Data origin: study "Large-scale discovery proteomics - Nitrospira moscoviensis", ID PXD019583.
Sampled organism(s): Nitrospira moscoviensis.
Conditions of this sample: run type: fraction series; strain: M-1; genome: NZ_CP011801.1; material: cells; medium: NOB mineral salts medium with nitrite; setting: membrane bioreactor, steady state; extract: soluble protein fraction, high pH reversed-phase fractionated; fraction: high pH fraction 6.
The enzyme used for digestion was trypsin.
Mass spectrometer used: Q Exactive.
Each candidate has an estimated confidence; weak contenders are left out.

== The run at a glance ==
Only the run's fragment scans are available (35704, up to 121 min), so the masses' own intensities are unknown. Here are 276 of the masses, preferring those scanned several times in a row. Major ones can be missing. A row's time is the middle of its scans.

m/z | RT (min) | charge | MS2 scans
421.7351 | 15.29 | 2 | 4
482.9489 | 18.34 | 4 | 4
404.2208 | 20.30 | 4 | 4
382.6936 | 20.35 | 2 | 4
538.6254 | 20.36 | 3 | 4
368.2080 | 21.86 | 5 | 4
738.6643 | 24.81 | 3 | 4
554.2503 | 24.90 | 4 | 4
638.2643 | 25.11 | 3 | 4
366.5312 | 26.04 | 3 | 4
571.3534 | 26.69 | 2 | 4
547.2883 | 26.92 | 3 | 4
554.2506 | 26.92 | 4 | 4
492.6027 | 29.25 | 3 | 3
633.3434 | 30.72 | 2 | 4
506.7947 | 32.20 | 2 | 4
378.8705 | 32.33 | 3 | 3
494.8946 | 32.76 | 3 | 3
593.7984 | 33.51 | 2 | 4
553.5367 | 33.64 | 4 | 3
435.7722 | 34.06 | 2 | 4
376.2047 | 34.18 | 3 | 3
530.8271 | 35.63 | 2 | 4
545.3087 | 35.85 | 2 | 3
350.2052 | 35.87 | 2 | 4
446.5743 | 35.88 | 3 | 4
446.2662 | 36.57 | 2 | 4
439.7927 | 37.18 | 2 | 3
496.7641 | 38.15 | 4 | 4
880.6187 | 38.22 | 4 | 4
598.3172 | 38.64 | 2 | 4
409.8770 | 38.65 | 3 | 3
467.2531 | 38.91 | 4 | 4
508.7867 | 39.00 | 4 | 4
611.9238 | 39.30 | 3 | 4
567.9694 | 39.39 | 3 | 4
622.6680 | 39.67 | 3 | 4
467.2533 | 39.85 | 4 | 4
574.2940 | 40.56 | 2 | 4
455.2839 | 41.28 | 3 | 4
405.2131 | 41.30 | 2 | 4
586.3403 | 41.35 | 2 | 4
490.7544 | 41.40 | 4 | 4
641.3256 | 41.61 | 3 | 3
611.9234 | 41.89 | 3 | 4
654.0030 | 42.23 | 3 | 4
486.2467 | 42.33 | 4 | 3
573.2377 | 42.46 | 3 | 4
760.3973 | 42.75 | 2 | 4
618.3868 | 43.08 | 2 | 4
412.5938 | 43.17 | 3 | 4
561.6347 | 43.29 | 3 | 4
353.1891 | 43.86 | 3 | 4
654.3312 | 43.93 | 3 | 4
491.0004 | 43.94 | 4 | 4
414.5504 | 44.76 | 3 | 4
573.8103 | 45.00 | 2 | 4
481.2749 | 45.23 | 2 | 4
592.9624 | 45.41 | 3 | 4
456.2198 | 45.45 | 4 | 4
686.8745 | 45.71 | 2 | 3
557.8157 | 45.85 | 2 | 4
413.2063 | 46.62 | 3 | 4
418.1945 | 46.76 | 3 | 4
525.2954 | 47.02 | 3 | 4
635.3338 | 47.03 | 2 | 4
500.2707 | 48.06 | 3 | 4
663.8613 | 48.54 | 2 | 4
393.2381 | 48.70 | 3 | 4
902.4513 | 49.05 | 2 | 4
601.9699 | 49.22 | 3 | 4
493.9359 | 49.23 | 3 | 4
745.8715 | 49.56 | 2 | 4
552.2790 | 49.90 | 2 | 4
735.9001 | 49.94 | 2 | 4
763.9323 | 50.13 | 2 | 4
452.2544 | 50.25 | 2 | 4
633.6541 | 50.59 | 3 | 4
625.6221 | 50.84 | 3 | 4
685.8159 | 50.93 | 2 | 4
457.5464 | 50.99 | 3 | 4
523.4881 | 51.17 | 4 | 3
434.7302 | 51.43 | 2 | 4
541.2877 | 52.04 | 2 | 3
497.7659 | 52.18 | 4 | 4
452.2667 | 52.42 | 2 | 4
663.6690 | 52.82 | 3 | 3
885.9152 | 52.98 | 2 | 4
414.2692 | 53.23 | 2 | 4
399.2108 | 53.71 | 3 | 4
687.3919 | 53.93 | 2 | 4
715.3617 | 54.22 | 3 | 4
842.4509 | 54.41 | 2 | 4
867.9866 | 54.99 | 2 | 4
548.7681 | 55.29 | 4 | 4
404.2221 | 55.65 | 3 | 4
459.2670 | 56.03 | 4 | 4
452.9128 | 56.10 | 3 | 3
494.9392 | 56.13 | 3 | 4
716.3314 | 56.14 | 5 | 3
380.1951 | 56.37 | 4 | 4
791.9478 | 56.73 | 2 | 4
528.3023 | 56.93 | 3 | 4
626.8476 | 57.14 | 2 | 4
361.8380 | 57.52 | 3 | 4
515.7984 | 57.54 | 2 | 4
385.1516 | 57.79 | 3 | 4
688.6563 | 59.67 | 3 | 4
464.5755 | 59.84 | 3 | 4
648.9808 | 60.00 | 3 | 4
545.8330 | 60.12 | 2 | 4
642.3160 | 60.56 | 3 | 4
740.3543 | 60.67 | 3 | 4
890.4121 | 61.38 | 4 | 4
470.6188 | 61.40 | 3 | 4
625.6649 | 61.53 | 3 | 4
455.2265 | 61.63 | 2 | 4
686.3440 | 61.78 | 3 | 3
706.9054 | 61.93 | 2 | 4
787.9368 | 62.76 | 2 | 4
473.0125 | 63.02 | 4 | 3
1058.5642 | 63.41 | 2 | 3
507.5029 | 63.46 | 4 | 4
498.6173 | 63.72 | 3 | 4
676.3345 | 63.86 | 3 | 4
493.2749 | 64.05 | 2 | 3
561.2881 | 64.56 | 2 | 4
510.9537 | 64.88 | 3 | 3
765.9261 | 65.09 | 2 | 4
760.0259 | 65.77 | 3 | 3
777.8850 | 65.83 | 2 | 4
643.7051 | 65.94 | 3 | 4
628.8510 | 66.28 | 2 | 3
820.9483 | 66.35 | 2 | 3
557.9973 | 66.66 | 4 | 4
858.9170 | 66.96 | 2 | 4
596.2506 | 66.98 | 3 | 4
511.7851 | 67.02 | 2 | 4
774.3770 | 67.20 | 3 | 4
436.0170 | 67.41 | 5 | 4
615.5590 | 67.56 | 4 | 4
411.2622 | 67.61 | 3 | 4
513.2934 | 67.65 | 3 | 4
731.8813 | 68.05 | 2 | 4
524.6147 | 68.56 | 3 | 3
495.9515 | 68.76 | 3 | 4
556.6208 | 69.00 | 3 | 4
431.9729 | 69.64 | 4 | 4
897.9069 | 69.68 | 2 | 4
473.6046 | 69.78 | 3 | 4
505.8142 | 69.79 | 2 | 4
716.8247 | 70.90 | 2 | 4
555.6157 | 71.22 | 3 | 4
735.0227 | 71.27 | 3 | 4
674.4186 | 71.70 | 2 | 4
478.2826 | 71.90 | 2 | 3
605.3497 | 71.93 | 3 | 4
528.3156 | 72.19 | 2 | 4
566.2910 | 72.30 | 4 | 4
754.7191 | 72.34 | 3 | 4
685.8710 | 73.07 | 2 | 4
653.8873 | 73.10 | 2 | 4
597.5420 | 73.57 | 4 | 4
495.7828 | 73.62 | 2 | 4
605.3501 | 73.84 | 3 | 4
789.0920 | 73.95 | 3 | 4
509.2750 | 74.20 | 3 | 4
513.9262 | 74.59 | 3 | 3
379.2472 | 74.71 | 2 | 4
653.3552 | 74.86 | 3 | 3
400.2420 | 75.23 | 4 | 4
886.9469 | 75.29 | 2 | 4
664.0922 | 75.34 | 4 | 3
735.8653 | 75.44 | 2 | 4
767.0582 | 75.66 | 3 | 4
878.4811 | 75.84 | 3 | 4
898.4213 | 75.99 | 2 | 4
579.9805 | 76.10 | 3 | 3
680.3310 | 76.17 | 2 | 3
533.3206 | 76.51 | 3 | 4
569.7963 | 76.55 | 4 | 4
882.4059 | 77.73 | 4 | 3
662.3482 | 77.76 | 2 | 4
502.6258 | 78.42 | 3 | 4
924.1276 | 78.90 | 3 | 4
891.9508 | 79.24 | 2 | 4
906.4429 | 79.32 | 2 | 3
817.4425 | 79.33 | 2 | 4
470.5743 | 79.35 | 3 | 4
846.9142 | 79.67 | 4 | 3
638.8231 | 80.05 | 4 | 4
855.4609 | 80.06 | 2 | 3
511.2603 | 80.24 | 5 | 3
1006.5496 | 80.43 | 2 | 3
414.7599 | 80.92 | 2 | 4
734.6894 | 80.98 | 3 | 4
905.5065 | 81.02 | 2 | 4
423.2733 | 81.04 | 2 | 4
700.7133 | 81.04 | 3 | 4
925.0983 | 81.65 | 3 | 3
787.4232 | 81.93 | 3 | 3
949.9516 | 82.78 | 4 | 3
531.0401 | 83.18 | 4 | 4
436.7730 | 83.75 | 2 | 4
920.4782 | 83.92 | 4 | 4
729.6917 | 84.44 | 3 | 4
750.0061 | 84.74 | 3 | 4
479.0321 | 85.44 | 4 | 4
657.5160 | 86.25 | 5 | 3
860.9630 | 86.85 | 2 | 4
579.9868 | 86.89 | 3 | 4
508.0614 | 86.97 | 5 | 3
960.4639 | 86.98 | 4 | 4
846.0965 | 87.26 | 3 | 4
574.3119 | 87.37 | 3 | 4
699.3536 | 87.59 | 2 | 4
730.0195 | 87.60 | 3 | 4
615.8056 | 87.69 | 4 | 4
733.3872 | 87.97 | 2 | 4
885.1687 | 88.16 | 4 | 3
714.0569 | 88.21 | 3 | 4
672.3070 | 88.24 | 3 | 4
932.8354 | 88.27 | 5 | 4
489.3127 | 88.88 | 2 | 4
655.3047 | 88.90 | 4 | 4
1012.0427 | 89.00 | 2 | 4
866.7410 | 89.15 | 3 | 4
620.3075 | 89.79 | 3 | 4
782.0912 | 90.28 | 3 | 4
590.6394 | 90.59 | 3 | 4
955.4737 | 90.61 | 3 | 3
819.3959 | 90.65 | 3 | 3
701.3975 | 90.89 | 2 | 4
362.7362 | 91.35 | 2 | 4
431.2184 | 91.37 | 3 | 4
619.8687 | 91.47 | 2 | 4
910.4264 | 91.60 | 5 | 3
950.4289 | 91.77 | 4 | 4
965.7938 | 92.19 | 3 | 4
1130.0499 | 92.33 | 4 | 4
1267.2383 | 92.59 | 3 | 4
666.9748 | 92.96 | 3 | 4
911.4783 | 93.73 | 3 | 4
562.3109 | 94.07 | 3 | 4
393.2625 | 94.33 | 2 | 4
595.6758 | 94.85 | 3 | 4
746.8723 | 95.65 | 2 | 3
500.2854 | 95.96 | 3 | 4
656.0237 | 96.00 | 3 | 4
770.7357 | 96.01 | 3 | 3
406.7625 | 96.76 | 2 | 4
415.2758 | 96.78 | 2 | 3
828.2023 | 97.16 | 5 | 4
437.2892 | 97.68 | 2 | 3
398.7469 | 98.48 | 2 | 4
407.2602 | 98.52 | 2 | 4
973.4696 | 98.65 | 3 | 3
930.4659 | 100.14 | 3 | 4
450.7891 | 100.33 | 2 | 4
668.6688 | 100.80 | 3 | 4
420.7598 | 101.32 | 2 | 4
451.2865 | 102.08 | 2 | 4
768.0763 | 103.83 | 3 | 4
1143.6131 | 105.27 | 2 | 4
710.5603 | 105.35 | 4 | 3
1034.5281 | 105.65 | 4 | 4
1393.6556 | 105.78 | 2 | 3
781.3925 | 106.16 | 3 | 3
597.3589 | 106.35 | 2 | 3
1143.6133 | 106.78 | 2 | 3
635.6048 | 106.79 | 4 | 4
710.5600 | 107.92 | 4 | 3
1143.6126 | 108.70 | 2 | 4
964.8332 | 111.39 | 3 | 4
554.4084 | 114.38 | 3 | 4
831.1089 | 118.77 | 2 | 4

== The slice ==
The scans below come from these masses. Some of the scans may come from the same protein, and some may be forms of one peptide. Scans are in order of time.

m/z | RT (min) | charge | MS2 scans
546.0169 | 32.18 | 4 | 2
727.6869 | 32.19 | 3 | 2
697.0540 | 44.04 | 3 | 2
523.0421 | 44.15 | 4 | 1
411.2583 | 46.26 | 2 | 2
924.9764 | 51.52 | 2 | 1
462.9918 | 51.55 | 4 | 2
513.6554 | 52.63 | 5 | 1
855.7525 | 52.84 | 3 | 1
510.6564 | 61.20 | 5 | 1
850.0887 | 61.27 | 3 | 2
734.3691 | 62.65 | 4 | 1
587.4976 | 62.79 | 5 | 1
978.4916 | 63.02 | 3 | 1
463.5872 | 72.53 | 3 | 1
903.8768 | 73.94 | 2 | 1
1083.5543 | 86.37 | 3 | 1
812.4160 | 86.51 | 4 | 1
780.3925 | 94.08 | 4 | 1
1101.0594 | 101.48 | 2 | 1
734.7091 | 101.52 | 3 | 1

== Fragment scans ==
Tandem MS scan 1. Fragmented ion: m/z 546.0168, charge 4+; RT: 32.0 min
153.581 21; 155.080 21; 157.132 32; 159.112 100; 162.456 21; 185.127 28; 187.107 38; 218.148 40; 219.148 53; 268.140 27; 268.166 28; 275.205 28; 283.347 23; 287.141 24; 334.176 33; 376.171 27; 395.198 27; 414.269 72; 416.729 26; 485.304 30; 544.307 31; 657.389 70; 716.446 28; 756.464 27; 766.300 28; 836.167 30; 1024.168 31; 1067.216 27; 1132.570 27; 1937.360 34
Assignments:
mz,ion
218.148,y2 +AK
159.112,y3^2+ +V
414.269,y4 +P
485.304,y5 +A
376.171,b3 +THH
395.198,b7^2+
268.166,internal APV
Peptide candidates: {"THHIVSNASC(cam)TTNC(cam)LAPVAK": "90%"}
From: Glyceraldehyde-3-phosphate dehydrogenase (gapA, A0A0K2G8Y1)

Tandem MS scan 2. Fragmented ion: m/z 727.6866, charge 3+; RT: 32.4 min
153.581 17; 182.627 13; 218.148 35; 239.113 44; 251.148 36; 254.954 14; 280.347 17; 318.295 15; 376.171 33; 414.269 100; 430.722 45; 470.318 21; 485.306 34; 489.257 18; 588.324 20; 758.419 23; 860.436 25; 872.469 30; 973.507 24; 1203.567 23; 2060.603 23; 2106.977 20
The same neutral mass as scan 1, at another charge and at about the same time. Shared peaks include that scan's b3, y2, y4 and y5.
Assignments:
mz,ion
218.148,y2 +AK
414.269,y4 +PV
485.306,y5 +A
758.419,y7 +C(cam)L
872.469,y8 +N
973.507,y9 +T
239.113,b2 +TH
376.171,b3 +H
489.257,b4 +I
588.324,b5 +V
860.436,b8 +SNA
430.722,b8^2+
251.148,internal HI
Peptide candidates: {"THHIVSNASC(cam)TTNC(cam)LAPVAK": "99%"}
From: Glyceraldehyde-3-phosphate dehydrogenase (gapA, A0A0K2G8Y1)

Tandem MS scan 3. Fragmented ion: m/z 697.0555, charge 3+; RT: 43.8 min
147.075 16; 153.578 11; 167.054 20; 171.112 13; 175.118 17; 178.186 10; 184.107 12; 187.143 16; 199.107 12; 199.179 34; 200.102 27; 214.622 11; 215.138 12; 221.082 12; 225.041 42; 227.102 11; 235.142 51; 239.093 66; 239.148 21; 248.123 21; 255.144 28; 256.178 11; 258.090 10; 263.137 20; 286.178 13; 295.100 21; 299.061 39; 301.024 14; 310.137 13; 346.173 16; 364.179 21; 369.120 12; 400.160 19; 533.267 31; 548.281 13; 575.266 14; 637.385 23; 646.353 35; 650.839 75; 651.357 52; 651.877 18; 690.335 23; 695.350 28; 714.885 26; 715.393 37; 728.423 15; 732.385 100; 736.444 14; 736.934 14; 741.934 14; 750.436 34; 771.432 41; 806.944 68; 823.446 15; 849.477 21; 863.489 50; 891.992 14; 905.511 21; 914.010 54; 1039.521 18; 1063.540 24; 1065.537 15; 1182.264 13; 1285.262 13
Assignments:
mz,ion
175.118,y1 +R
650.839,y12^2+
714.885,y13^2+ +K
771.432,y14^2+ +L
806.944,y15^2+ +A
863.489,y16^2+ +L
914.010,y17^2+ +T
263.137,b2 +YV
255.144,y2-17
346.173,b3-18
235.142,a2
715.393,y13^2+ iso1
Peptide candidates: {"YVTLALKPAYRPSAQASPR": "90%"}
From: DUF1015 domain-containing protein (NITMOv2_3738, A0A0K2GH05)

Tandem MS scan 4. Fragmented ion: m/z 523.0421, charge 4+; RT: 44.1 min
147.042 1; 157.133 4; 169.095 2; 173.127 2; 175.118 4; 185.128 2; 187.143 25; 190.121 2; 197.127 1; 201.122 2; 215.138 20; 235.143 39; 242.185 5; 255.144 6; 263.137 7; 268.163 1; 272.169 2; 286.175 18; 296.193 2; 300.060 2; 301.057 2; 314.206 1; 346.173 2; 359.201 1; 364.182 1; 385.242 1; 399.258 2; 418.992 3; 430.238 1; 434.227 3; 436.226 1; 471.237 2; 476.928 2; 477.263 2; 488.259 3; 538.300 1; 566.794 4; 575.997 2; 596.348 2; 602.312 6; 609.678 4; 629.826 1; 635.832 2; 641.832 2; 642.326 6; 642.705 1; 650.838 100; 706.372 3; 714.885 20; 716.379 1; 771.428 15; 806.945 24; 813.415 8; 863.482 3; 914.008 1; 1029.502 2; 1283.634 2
Same neutral mass as scan 3, in a different charge state and at about the same time. Shared peaks include that scan's b2, y1, y12^2+, y13^2+, y14^2+, y15^2+, y16^2+ and y17^2+.
Assignments:
mz,ion
175.118,y1 +R
272.169,y2 +P
359.201,y3 +S
430.238,y4 +A
813.415,y8
566.794,y10^2+ +YR
602.312,y11^2+ +A
650.838,y12^2+ +P
434.227,y12^3+
714.885,y13^2+ +K
476.928,y13^3+
771.428,y14^2+ +L
806.945,y15^2+ +A
538.300,y15^3+
863.482,y16^2+ +L
575.997,y16^3+
914.008,y17^2+ +T
609.678,y17^3+
642.705,y18^3+ +V
263.137,b2 +YV
364.182,b3 +T
477.263,b4 +L
255.144,y2-17
1283.634,y12-17
641.832,y12-18^2+
642.326,y12-17^2+
706.372,y13-17^2+
346.173,b3-18
235.143,a2
157.133,internal LA-28
169.095,internal PA
173.127,internal VT-28
185.128,internal LA
187.143,internal TL-28
197.127,internal TL-18
201.122,internal VT
215.138,internal TL
242.185,internal LK
268.163,internal TLA-18
286.175,internal TLA
296.193,internal VTL-18
314.206,internal VTL
385.242,internal VTLA
399.258,internal TLAL
488.259,internal PAYR
Peptide candidates: {"YVTLALKPAYRPSAQASPR": "99%"}
From: DUF1015 domain-containing protein (NITMOv2_3738, A0A0K2GH05)

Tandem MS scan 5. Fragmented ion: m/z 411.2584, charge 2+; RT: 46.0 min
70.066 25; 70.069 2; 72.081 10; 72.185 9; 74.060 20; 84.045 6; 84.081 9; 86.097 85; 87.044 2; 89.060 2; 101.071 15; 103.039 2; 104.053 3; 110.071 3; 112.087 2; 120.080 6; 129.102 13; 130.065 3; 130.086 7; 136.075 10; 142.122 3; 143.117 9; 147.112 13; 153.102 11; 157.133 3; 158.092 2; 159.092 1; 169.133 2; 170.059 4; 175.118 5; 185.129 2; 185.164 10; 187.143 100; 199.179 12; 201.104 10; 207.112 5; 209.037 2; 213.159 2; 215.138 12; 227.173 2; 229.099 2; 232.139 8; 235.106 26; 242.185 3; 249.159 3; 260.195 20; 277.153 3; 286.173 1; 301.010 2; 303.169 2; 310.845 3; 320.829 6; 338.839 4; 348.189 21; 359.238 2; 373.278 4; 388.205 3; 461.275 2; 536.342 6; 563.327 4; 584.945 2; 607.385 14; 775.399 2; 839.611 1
Assignments:
mz,ion
147.112,y1 +K
260.195,y2 +L
373.278,y3 +L
536.342,y4 +Y
607.385,y5 +A
215.138,b2 +TL
286.173,b3 +A
129.102,y1-18
130.086,y1-17
242.185,y2-18
74.060,a1
187.143,a2
157.133,internal LA-28
185.129,internal LA
199.179,internal LL-28
207.112,internal AY-28
227.173,internal LL
235.106,internal AY
249.159,internal YL-28
277.153,internal YL
348.189,internal LAY
461.275,internal LAYL
84.081,imm(K-17)
86.097,imm(L/I)
136.075,imm(Y)
Peptide candidates: {"TLAYLLK": "99%"}
From: Glyceraldehyde-3-phosphate dehydrogenase (gapA, A0A0K2G8Y1)

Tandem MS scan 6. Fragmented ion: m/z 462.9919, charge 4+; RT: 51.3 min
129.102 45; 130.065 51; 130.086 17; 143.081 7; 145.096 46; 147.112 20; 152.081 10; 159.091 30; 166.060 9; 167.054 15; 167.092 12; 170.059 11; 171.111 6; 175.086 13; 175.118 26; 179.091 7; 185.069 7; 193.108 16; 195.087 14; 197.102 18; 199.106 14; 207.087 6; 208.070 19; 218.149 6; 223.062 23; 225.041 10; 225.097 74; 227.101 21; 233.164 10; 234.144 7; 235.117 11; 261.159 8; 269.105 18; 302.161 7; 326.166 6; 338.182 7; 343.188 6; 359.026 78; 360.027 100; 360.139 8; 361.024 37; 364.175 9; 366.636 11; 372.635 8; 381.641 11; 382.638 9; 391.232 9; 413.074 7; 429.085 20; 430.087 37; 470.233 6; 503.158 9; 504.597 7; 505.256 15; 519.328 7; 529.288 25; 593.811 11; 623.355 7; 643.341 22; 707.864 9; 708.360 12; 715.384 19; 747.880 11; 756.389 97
Assignments:
mz,ion
175.118,y1 +R
505.256,y4 +AQM
715.384,y6 +PI
529.288,y8^2+ +WR
593.811,y9^2+ +E
643.341,y10^2+ +V
707.864,y11^2+ +E
756.389,y12^2+ +P
504.597,y12^3+
338.182,b3 +ISH
747.880,y12-17^2+
159.091,imm(W)
708.360,y11^2+ iso1
Peptide candidates: {"ISHPEVEWRPIAQMR": "99%"}
From: Nucleotidyltransferase (NITMOv2_3209, A0A0K2GF74)

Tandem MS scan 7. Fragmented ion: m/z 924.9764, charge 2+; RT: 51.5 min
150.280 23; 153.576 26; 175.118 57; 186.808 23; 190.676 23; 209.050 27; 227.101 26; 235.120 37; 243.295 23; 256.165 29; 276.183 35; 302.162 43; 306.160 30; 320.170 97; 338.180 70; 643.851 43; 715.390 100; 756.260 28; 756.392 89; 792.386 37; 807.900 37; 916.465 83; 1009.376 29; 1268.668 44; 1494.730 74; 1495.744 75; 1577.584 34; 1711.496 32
The same neutral mass as scan 6, at another charge and at about the same time. The peaks in common include scan 6's b3, y1, y6 and y12^2+.
Assignments:
mz,ion
175.118,y1 +R
306.160,y2 +M
715.390,y6
756.392,y12^2+
338.180,b3 +ISH
792.386,b7
1268.668,y10-17
1494.730,y12-17
320.170,b3-18
916.465,p-17^2+
227.101,internal PE
235.120,internal HP
1495.744,y12-17 iso1
Peptide candidates: {"ISHPEVEWRPIAQMR": "90%"}
From: Nucleotidyltransferase (NITMOv2_3209, A0A0K2GF74)

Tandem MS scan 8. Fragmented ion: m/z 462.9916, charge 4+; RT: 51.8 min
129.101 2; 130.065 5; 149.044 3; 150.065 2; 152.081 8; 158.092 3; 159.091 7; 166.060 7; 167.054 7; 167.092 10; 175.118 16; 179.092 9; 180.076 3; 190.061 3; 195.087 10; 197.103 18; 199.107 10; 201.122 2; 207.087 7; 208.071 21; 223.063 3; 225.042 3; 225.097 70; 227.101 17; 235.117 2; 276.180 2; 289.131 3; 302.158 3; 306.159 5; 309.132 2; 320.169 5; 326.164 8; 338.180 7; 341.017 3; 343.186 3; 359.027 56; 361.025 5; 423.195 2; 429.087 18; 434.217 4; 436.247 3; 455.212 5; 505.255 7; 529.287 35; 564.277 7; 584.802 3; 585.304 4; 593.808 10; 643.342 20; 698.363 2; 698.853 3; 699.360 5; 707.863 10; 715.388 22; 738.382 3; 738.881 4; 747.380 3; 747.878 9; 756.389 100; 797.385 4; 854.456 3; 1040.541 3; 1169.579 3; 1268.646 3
Same neutral mass as scan 7, at another charge and at about the same time. Recurring here: scan 7's b3, y1, y2, y6 and y12^2+.
Assignments:
mz,ion
175.118,y1 +R
306.159,y2 +M
434.217,y3 +Q
505.255,y4 +A
715.388,y6 +PI
436.247,y7^2+ +R
529.287,y8^2+ +W
593.808,y9^2+ +E
643.342,y10^2+ +V
707.863,y11^2+ +E
756.389,y12^2+ +P
201.122,b2 +IS
338.180,b3 +H
564.277,b5 +PE
158.092,y1-17
289.131,y2-17
698.363,y6-17
854.456,y7-17
1040.541,y8-17
1169.579,y9-17
584.802,y9-18^2+
1268.646,y10-17
698.853,y11-18^2+
747.380,y12-18^2+
747.878,y12-17^2+
320.169,b3-18
699.360,b12-18^2+
197.103,internal SH-28
199.107,internal PE-28
207.087,internal SH-18
225.097,internal SH
227.101,internal PE
235.117,internal HP
343.186,internal WR
455.212,internal PEVE
797.385,internal PEVEWR
159.091,imm(W)
585.304,y9-18^2+ iso1
Peptide candidates: {"ISHPEVEWRPIAQMR": "99%"}
From: Nucleotidyltransferase (NITMOv2_3209, A0A0K2GF74)

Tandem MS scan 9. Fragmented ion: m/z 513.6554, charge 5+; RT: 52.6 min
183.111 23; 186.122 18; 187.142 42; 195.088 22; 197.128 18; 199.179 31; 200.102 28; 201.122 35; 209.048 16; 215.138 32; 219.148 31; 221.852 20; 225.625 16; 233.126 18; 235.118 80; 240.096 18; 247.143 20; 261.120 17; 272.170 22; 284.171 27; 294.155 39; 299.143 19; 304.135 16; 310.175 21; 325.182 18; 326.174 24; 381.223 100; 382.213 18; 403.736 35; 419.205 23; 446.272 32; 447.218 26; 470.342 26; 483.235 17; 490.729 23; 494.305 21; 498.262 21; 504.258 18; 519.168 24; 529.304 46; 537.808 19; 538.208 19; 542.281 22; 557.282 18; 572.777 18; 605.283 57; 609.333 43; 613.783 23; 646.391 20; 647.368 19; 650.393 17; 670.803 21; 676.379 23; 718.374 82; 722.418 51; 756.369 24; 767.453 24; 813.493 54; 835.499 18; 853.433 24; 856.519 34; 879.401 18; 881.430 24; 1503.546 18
Assignments:
mz,ion
284.171,y2 +HK
381.223,y3 +P
494.305,y4 +L
609.333,y5 +D
722.418,y6 +L
835.499,y7 +L
195.088,b2 +HG
294.155,b3 +V
756.369,b7
447.218,b8^2+ +H
490.729,b9^2+ +S
613.783,b11-18^2+
670.803,b12-18^2+
Peptide candidates: {"HGVM(ox)TTIHSYTNDQQLLDLPHK": "99%"}
From: Glyceraldehyde-3-phosphate dehydrogenase (gapA, A0A0K2G8Y1)

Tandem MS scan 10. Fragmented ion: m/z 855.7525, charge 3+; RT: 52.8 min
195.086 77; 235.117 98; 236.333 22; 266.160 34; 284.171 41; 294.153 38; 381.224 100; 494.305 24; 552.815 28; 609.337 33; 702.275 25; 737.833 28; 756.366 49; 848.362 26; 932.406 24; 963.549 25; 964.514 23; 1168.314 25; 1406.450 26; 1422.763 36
Assignments:
mz,ion
284.171,y2 +HK
381.224,y3 +P
494.305,y4 +L
609.337,y5 +D
963.549,y8 +QLL
195.086,b2 +HG
294.153,b3 +V
756.366,b7
266.160,a3
235.117,internal PH
Peptide candidates: {"HGVM(ox)TTIHSYTNDQQLLDLPHK as its M+1 isotope": "85%", "anything else": "15%"}
From: Glyceraldehyde-3-phosphate dehydrogenase (gapA, A0A0K2G8Y1)

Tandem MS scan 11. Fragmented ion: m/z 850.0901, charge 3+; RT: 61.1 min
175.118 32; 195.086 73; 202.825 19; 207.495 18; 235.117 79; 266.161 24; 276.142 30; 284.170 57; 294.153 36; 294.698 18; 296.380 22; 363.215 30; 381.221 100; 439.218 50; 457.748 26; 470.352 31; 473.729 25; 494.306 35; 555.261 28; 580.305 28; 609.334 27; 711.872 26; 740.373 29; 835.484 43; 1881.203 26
Compared with scan 9, the neutral mass is about 15.99 Da lighter. The peaks in common include scan 9's b2, b3, y2, y3, y4 and y5. Shifted by that mass, divided by the ion's charge: that scan's b7 to 740.373, b8^2+ to 439.218.
Assignments:
mz,ion
284.170,y2 +HK
381.221,y3 +P
494.306,y4 +L
609.334,y5 +D
195.086,b2 +HG
294.153,b3 +V
740.373,b7
439.218,b8^2+ +H
276.142,b3-18
473.729,b9-18^2+
555.261,b10-18^2+
266.161,a3
235.117,internal PH
Peptide candidates: {"HGVMTTIHSYTNDQQLLDLPHK": "90%"}
From: Glyceraldehyde-3-phosphate dehydrogenase (gapA, A0A0K2G8Y1)

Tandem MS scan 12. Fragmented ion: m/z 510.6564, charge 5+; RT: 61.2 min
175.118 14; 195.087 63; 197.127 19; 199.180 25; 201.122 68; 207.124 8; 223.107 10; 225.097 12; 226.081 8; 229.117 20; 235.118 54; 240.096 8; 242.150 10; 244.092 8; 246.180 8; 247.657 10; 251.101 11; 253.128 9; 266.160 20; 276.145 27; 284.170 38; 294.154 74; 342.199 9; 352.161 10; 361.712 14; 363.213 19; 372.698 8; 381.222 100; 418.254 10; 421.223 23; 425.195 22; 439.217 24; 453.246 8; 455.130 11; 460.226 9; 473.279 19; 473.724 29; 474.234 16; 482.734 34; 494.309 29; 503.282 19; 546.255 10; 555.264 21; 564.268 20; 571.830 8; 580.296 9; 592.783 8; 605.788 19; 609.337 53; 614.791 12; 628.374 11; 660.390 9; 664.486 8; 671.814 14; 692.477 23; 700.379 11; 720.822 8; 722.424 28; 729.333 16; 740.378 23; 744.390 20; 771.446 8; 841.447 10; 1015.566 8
Assignments:
mz,ion
284.170,y2 +HK
381.222,y3 +P
494.309,y4 +L
247.657,y4^2+
609.337,y5 +D
722.424,y6 +L
361.712,y6^2+
418.254,y7^2+ +L
195.087,b2 +HG
294.154,b3 +V
425.195,b4 +M
740.378,b7 +TTI
439.217,b8^2+ +H
482.734,b9^2+ +S
564.268,b10^2+ +Y
614.791,b11^2+ +T
671.814,b12^2+ +N
729.333,b13^2+ +D
363.213,y3-18
473.279,y8-18^2+
276.145,b3-18
473.724,b9-18^2+
555.264,b10-18^2+
605.788,b11-18^2+
720.822,b13-17^2+
266.160,a3
201.122,internal LD-28
207.124,internal PH-28
223.107,internal SY-28
225.097,internal HS
229.117,internal LD
235.118,internal PH
242.150,internal QL
244.092,internal DQ
251.101,internal SY
342.199,internal LLD
453.246,internal TTIH
Peptide candidates: {"HGVMTTIHSYTNDQQLLDLPHK as its M+1 isotope": "98%"}
From: Glyceraldehyde-3-phosphate dehydrogenase (gapA, A0A0K2G8Y1)

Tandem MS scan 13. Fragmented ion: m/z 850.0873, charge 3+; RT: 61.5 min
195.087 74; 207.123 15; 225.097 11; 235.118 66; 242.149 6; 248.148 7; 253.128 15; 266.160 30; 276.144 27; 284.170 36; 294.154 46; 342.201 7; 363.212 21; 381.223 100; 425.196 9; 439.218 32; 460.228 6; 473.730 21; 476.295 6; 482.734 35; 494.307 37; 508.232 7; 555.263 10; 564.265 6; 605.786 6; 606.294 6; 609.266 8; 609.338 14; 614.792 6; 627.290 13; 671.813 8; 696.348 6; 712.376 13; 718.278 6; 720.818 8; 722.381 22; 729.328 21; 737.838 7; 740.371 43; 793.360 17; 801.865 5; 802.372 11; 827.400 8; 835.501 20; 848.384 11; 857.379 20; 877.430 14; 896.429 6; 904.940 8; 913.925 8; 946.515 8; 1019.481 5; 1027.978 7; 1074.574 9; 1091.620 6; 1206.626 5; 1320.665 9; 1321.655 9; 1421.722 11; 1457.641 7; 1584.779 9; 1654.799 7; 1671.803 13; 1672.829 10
Same precursor as scan 11 and at about the same time. Shared peaks include scan 11's b2, b3, b7, b8^2+, y2, y3, y4 and y5.
Assignments:
mz,ion
284.170,y2 +HK
381.223,y3 +P
494.307,y4 +L
609.338,y5 +D
835.501,y7 +LL
1091.620,y9 +QQ
1206.626,y10 +D
1320.665,y11 +N
1421.722,y12 +T
1584.779,y13 +Y
1671.803,y14 +S
904.940,y15^2+ +H
195.087,b2 +HG
294.154,b3 +V
425.196,b4 +M
627.290,b6 +TT
740.371,b7 +I
877.430,b8 +H
439.218,b8^2+
482.734,b9^2+ +S
564.265,b10^2+ +Y
614.792,b11^2+ +T
671.813,b12^2+ +N
1457.641,b13 +D
729.328,b13^2+
793.360,b14^2+ +Q
857.379,b15^2+ +Q
913.925,b16^2+ +L
1027.978,b18^2+ +LD
363.212,y3-18
476.295,y4-18
946.515,y8-17
1074.574,y9-17
1654.799,y14-17
827.400,y14-18^2+
896.429,y15-17^2+
276.144,b3-18
508.232,b5-18
609.266,b6-18
473.730,b9-18^2+
555.263,b10-18^2+
605.786,b11-18^2+
720.818,b13-17^2+
848.384,b15-18^2+
1019.481,b18-17^2+
266.160,a3
712.376,a7
207.123,internal PH-28
225.097,internal HS
235.118,internal PH
242.149,internal QL
342.201,internal LLD
Peptide candidates: {"HGVMTTIHSYTNDQQLLDLPHK": "99%"}
From: Glyceraldehyde-3-phosphate dehydrogenase (gapA, A0A0K2G8Y1)

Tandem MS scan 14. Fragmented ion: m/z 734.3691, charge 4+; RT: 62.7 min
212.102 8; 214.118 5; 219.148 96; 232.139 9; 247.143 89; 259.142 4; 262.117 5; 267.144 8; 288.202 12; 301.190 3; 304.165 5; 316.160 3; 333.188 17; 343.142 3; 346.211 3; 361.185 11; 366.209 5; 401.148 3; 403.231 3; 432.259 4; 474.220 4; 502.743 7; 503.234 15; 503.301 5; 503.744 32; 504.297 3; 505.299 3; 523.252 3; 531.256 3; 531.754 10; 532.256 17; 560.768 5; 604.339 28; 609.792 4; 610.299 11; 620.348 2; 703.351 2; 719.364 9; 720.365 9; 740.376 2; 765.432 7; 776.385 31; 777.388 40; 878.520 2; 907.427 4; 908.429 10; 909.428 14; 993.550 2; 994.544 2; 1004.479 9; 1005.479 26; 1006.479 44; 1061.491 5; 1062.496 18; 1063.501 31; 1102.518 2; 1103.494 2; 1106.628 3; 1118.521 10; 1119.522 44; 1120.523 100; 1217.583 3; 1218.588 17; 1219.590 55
Assignments:
mz,ion
288.202,y2 +LR
403.231,y3 +D
765.432,y6 +PHK
878.520,y7 +L
993.550,y8 +D
1106.628,y9 +L
740.376,b7
Peptide candidates: {"HGVMTTIHSYTNDQQLLDLPHKDLR as its M+2 isotope": "45%", "HGVMTTIHSYTN(deam)DQQLLDLPHKDLR as its M+1 isotope": "25%", "HGVMTTIHSYTNDQ(deam)QLLDLPHKDLR as its M+1 isotope": "5%", "HGVMTTIHSYTNDQQ(deam)LLDLPHKDLR as its M+1 isotope": "5%", "anything else": "20%"}
A deamidated peptide is hard to tell from a heavier isotope of the unmodified one.
From: Glyceraldehyde-3-phosphate dehydrogenase (gapA, A0A0K2G8Y1)

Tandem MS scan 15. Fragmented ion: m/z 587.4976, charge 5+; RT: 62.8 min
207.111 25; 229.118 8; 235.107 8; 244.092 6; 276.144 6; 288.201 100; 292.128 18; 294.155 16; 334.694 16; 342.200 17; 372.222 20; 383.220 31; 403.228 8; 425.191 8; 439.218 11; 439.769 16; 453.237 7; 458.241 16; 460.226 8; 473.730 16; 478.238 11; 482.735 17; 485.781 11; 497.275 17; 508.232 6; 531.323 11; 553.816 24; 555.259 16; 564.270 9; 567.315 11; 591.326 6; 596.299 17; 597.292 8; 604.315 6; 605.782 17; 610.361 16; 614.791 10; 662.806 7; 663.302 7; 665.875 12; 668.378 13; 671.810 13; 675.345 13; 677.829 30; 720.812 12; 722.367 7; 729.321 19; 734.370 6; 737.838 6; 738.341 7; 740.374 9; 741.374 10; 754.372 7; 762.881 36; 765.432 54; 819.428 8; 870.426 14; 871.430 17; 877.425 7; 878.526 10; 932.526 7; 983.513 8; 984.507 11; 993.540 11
Assignments:
mz,ion
288.201,y2 +LR
403.228,y3 +D
531.323,y4 +K
668.378,y5 +H
334.694,y5^2+
765.432,y6 +P
383.220,y6^2+
878.526,y7 +L
993.540,y8 +D
497.275,y8^2+
553.816,y9^2+ +L
610.361,y10^2+ +L
294.155,b3 +HGV
425.191,b4 +M
740.374,b7 +TTI
877.425,b8 +H
439.218,b8^2+
482.735,b9^2+ +S
564.270,b10^2+ +Y
614.791,b11^2+ +T
671.810,b12^2+ +N
729.321,b13^2+ +D
665.875,y11-17^2+
276.144,b3-18
508.232,b5-18
722.367,b7-18
473.730,b9-18^2+
555.259,b10-18^2+
605.782,b11-18^2+
662.806,b12-18^2+
663.302,b12-17^2+
720.812,b13-17^2+
229.118,internal LD
244.092,internal DQ
342.200,internal LLD
478.238,internal PHKD
591.326,internal PHKDL
741.374,b7 iso1
Peptide candidates: {"HGVMTTIHSYTNDQQLLDLPHKDLR as its M+1 isotope": "95%"}
From: Glyceraldehyde-3-phosphate dehydrogenase (gapA, A0A0K2G8Y1)

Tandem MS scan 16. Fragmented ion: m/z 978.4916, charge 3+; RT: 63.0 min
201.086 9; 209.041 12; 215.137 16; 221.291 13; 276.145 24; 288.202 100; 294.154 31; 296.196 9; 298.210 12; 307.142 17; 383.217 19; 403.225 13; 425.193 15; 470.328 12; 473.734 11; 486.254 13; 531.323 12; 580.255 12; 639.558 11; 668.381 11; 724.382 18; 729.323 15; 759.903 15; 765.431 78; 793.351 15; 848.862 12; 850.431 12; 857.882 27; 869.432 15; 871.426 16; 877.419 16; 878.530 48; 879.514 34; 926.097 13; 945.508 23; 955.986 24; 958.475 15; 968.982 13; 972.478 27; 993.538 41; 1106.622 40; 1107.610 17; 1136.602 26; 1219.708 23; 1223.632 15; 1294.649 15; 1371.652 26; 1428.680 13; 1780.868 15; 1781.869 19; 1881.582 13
Assignments:
mz,ion
288.202,y2 +LR
403.225,y3 +D
531.323,y4 +K
668.381,y5 +H
765.431,y6 +P
383.217,y6^2+
993.538,y8 +DL
1106.622,y9 +L
1219.708,y10 +L
294.154,b3 +HGV
425.193,b4 +M
877.419,b8
729.323,b13^2+
793.351,b14^2+ +Q
276.145,b3-18
473.734,b9-18^2+
848.862,b15-17^2+
972.478,p-17^3+
215.137,internal TI
Peptide candidates: {"HGVMTTIHSYTNDQQLLDLPHKDLR as its M+1 isotope": "95%"}
From: Glyceraldehyde-3-phosphate dehydrogenase (gapA, A0A0K2G8Y1)

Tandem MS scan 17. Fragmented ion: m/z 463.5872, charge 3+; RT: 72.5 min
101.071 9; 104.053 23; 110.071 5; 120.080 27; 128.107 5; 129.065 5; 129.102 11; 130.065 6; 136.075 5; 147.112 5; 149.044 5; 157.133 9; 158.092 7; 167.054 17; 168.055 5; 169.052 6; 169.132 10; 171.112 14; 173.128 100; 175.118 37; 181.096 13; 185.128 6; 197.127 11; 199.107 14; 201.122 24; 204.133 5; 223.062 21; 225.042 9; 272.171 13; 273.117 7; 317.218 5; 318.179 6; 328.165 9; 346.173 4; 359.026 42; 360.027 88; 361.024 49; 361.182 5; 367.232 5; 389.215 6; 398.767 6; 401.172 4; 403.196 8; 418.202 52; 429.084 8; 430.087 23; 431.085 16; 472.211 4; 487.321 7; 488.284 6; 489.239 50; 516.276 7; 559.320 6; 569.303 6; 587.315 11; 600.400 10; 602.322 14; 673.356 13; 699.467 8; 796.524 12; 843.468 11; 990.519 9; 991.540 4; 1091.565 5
Assignments:
mz,ion
175.118,y1 +R
361.182,y3 +AD
181.096,y3^2+
418.202,y4 +G
489.239,y5 +A
602.322,y6 +L
673.356,y7 +A
843.468,y9 +GL
990.519,y10 +F
1091.565,y11 +T
201.122,b2 +TV
158.092,y1-17
273.117,y2-17
401.172,y4-17
472.211,y5-17
173.128,a2
101.071,internal AG-28
129.065,internal AG
157.133,internal LA-28
169.132,internal VP-28
171.112,internal GL
185.128,internal LA
197.127,internal VP
199.107,internal PT
318.179,internal FGL
328.165,internal PTF-18
346.173,internal PTF
389.215,internal FGLA
403.196,internal PTFG
516.276,internal PTFGL
587.315,internal PTFGLA
120.080,imm(F)
Peptide candidates: {"TVPTFGLALAGADR": "99%"}
From: DUF1015 domain-containing protein (NITMOv2_3738, A0A0K2GH05)

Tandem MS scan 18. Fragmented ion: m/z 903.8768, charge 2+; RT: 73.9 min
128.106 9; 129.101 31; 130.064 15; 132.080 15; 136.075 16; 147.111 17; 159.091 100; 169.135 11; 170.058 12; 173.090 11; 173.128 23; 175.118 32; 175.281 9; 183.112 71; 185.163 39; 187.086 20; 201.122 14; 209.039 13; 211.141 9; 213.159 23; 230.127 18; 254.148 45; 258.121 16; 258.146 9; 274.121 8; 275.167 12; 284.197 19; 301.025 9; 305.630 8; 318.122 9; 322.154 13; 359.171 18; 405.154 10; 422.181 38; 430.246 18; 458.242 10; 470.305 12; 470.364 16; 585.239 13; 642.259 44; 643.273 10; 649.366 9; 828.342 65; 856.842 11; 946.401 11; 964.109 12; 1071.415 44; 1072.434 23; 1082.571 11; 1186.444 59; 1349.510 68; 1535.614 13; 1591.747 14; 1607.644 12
Assignments:
mz,ion
175.118,y1 +R
422.181,y3 +SC(cam)
585.239,y4 +Y
642.259,y5 +G
828.342,y6 +W
1071.415,y8 +NE
1186.444,y9 +D
1349.510,y10 +Y
1535.614,y11 +W
201.122,b2 +VT
458.242,b4 +AW
318.122,y2-17
405.154,y3-17
183.112,b2-18
254.148,b3-18
173.128,a2
173.090,internal TA
230.127,internal AW-28
258.121,internal AW
359.171,internal TAW
136.075,imm(Y)
159.091,imm(W)
Peptide candidates: {"VTAWYDNEWGYSC(cam)R": "99%"}
From: Glyceraldehyde-3-phosphate dehydrogenase (gapA, A0A0K2G8Y1)

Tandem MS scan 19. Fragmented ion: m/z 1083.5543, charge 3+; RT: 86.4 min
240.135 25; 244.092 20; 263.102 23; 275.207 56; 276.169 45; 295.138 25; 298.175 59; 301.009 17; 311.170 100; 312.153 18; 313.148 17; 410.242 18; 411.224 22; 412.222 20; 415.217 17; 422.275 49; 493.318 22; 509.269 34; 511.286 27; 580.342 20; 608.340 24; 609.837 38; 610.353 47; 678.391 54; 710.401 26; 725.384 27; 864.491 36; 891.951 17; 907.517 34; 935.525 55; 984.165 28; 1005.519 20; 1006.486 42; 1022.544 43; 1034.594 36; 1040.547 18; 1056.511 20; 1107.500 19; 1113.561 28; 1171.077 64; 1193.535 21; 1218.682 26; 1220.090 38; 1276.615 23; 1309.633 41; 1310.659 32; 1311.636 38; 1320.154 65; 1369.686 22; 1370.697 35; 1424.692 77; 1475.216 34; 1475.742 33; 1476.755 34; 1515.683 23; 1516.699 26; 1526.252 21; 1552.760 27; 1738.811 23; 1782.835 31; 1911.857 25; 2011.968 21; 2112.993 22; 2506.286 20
Assignments:
mz,ion
275.207,y2 +KK
422.275,y3 +F
493.318,y4 +A
678.391,y6 +NA
864.491,y8 +SV
935.525,y9 +A
1034.594,y10 +V
1309.633,y12 +C(cam)D
1424.692,y13 +D
1552.760,y14 +K
1782.835,y16 +TE
1056.511,y19^2+ +TVE
1220.090,y22^2+ +VDL
1320.154,y24^2+ +SL
1369.686,y25^2+ +V
1475.216,y27^2+ +PN
298.175,b3 +VPT
509.269,b5 +PN
608.340,b6 +V
907.517,b9 +SLV
1022.544,b10 +D
1311.636,y24-17^2+
1005.519,b10-17
1218.682,b12-18
1276.615,b24-17^2+
580.342,a6
276.169,internal FK
295.138,internal TPN-18
311.170,internal PNV
313.148,internal TPN
415.217,internal SLVD
511.286,internal PNVSL
610.353,internal PNVSLV
Peptide candidates: {"VPTPNVSLVDLTVETEKDC(cam)DVASVNAAFKK as its M+2 isotope": "99%"}
From: Glyceraldehyde-3-phosphate dehydrogenase (gapA, A0A0K2G8Y1)

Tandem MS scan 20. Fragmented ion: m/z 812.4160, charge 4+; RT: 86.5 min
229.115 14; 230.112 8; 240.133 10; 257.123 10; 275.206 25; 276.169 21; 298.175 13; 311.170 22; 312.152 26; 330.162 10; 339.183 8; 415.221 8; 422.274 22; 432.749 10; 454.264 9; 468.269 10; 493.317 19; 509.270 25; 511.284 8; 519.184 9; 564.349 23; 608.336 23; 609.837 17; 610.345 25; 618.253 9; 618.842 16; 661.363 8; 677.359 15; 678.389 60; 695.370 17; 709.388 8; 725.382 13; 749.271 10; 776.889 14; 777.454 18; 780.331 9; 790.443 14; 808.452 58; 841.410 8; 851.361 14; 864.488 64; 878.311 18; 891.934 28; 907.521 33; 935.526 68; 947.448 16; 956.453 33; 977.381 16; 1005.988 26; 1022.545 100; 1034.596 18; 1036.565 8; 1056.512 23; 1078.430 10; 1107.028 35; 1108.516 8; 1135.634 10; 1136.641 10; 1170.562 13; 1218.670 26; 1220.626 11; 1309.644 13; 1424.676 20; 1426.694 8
Assignments:
mz,ion
275.206,y2 +KK
422.274,y3 +F
564.349,y5 +AA
678.389,y6 +N
777.454,y7 +V
864.488,y8 +S
432.749,y8^2+
935.526,y9 +A
468.269,y9^2+
1034.596,y10 +V
1309.644,y12 +C(cam)D
1424.676,y13 +D
776.889,y14^2+ +K
841.410,y15^2+ +E
891.934,y16^2+ +T
956.453,y17^2+ +E
1005.988,y18^2+ +V
1056.512,y19^2+ +T
1170.562,y21^2+ +DL
298.175,b3 +VPT
509.270,b5 +PN
608.336,b6 +V
695.370,b7 +S
808.452,b8 +L
907.521,b9 +V
1022.545,b10 +D
1135.634,b11 +L
1107.028,b20^2+
661.363,y6-17
947.448,y17-18^2+
677.359,b7-18
790.443,b8-18
1218.670,b12-18
229.115,internal DL
257.123,internal NAA
276.169,internal FK
311.170,internal PNV
312.152,internal DLT-18
330.162,internal DLT
511.284,internal PNVSL
519.184,internal KDC(cam)D
1136.641,b11 iso1
Peptide candidates: {"VPTPNVSLVDLTVETEKDC(cam)DVASVNAAFKK": "90%", "PVTPNVSLVDLTVETEKDC(cam)DVASVNAAFKK": "10%"}
The order of two neighbouring residues is in doubt.
From: Glyceraldehyde-3-phosphate dehydrogenase (gapA, A0A0K2G8Y1)

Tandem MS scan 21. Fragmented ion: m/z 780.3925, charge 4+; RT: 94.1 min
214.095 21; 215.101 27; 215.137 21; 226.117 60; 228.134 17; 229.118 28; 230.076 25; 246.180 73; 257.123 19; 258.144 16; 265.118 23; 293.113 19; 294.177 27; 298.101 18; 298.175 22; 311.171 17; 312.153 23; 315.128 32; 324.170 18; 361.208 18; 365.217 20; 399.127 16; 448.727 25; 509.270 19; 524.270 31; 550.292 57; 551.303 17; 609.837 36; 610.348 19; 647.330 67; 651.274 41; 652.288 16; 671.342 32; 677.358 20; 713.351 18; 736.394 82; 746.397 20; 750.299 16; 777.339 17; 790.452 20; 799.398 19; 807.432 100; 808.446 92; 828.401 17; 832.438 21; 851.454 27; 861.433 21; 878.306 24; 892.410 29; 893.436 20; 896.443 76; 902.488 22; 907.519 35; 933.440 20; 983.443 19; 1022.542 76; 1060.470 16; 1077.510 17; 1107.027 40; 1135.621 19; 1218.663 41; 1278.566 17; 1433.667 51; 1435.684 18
Relative to scan 20, this peptide measures about 128.09 Da lighter. Shared peaks include that scan's b3, b5, b8, b9, b10, b11 and b20^2+. Shifted by that mass, divided by the ion's charge: that scan's y3 to 294.177 (y2 here), y6 to 550.292 (y5 here), y8 to 736.394 (y7 here), y9 to 807.432 (y8 here), y17^2+ to 892.410 (y16^2+ here).
Assignments:
mz,ion
294.177,y2 +FK
365.217,y3 +A
550.292,y5 +NA
736.394,y7 +SV
807.432,y8 +A
892.410,y16^2+
298.175,b3 +VPT
509.270,b5 +PN
808.446,b8 +VSL
907.519,b9 +V
1022.542,b10 +D
1135.621,b11 +L
1107.027,b20^2+
1278.566,y12-18
933.440,y17-17^2+
983.443,y18-18^2+
677.358,b7-18
790.452,b8-18
1218.663,b12-18
257.123,internal NAA
258.144,internal VAS
311.171,internal PNV
610.348,internal PNVSLV
Peptide candidates: {"VPTPNVSLVDLTVETEKDC(cam)DVASVNAAFK": "90%"}
From: Glyceraldehyde-3-phosphate dehydrogenase (gapA, A0A0K2G8Y1)

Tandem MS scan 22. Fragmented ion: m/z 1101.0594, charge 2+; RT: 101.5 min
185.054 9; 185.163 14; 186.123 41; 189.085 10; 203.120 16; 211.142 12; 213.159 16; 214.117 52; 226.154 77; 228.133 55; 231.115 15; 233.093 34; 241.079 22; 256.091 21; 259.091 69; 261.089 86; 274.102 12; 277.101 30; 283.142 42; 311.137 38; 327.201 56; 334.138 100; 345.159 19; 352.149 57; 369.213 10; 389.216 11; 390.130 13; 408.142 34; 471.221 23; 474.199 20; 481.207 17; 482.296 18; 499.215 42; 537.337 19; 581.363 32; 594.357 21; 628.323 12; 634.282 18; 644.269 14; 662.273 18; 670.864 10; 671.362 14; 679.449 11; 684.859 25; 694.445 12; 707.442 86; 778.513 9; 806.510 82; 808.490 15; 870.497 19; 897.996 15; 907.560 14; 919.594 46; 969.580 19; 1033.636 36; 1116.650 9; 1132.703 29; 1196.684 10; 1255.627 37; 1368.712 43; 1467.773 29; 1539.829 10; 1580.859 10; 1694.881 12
Assignments:
mz,ion
277.101,y2 +EE
408.142,y3 +M
1539.829,y14
189.085,b2 +ST
352.149,b3 +Y
499.215,b4 +F
662.273,b5 +Y
1255.627,b11
628.323,b11^2+
1368.712,b12 +L
684.859,b12^2+
1467.773,b13 +V
1580.859,b14 +I
259.091,y2-18
390.130,y3-18
334.138,b3-18
481.207,b4-18
644.269,b5-18
471.221,a4
634.282,a5
327.201,internal VIN
345.159,internal NVM
369.213,internal PLTG
389.216,internal YPK
474.199,internal YFY
482.296,internal PLTGL
537.337,internal PKPLT
581.363,internal PLTGLV
594.357,internal PKPLTG
Peptide candidates: {"STYFYPKPLTGLVINVMEE": "99%"}
From: DUF1015 domain-containing protein (NITMOv2_3738, A0A0K2GH05)

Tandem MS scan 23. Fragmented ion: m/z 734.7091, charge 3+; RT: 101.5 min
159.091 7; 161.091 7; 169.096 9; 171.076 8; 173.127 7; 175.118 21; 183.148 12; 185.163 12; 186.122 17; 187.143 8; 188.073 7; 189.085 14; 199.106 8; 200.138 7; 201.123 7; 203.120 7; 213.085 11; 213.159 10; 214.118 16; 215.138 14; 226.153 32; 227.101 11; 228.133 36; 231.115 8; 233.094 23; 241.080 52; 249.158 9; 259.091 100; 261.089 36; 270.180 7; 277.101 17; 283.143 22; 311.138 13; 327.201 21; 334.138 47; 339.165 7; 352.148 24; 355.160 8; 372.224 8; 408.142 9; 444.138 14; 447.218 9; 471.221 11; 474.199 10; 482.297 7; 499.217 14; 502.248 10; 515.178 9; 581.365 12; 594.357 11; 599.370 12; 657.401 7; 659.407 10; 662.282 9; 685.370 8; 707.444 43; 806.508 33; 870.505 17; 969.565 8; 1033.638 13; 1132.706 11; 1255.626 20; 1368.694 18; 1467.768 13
Assignments:
mz,ion
277.101,y2 +EE
408.142,y3 +M
189.085,b2 +ST
352.148,b3 +Y
499.217,b4 +F
662.282,b5 +Y
1255.626,b11
1368.694,b12 +L
1467.768,b13 +V
259.091,y2-18
171.076,b2-18
334.138,b3-18
161.091,a2
471.221,a4
270.180,internal GLV
327.201,internal VIN
474.199,internal YFY
482.297,internal PLTGL
581.365,internal PLTGLV
594.357,internal PKPLTG
Peptide candidates: {"STYFYPKPLTGLVINVMEE as its M+1 isotope": "98%"}
From: DUF1015 domain-containing protein (NITMOv2_3738, A0A0K2GH05)

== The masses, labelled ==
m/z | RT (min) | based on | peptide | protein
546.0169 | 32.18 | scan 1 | THHIVSNASC(cam)TTNC(cam)LAPVAK | gapA
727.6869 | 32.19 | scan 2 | THHIVSNASC(cam)TTNC(cam)LAPVAK | gapA
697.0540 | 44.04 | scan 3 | YVTLALKPAYRPSAQASPR | DUF1015 domain-containing protein (A0A0K2GH05)
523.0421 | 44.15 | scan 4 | YVTLALKPAYRPSAQASPR | DUF1015 domain-containing protein (A0A0K2GH05)
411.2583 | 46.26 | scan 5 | TLAYLLK | gapA
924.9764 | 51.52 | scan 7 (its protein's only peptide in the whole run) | ISHPEVEWRPIAQMR | Nucleotidyltransferase (A0A0K2GF74) (rests on one peptide)
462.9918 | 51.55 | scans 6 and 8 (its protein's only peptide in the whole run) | ISHPEVEWRPIAQMR | Nucleotidyltransferase (A0A0K2GF74) (rests on one peptide)
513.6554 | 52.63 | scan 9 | HGVM(ox)TTIHSYTNDQQLLDLPHK | gapA
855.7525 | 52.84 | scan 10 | HGVM(ox)TTIHSYTNDQQLLDLPHK as its M+1 isotope | gapA
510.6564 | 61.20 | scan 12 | HGVMTTIHSYTNDQQLLDLPHK as its M+1 isotope | gapA
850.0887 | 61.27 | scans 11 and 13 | HGVMTTIHSYTNDQQLLDLPHK | gapA
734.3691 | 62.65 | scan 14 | HGVMTTIHSYTNDQQLLDLPHKDLR as its M+2 isotope (uncertain) | gapA
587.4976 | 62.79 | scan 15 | HGVMTTIHSYTNDQQLLDLPHKDLR as its M+1 isotope | gapA
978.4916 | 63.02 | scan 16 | HGVMTTIHSYTNDQQLLDLPHKDLR as its M+1 isotope | gapA
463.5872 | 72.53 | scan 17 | TVPTFGLALAGADR | DUF1015 domain-containing protein (A0A0K2GH05)
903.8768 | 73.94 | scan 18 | VTAWYDNEWGYSC(cam)R | gapA
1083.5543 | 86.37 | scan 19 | VPTPNVSLVDLTVETEKDC(cam)DVASVNAAFKK as its M+2 isotope | gapA
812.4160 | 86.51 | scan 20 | VPTPNVSLVDLTVETEKDC(cam)DVASVNAAFKK | gapA
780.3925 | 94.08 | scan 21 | VPTPNVSLVDLTVETEKDC(cam)DVASVNAAFK | gapA
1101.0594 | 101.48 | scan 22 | STYFYPKPLTGLVINVMEE | DUF1015 domain-containing protein (A0A0K2GH05)
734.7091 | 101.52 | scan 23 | STYFYPKPLTGLVINVMEE as its M+1 isotope | DUF1015 domain-containing protein (A0A0K2GH05)

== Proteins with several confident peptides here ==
- Scans 1, 2, 5, 9, 10, 11, 12, 13, 14, 15, 16, 18, 19, 20 and 21: 7 peptides of Glyceraldehyde-3-phosphate dehydrogenase (gapA, A0A0K2G8Y1). These scans cover residues 40-46, 143-162, 172-196, 234-263 and 309-322 of its 337 residues.
- Scans 3, 4, 17, 22 and 23: 3 peptides of DUF1015 domain-containing protein (NITMOv2_3738, A0A0K2GH05). These scans cover residues 318-350 and 422-440 of its 440 residues.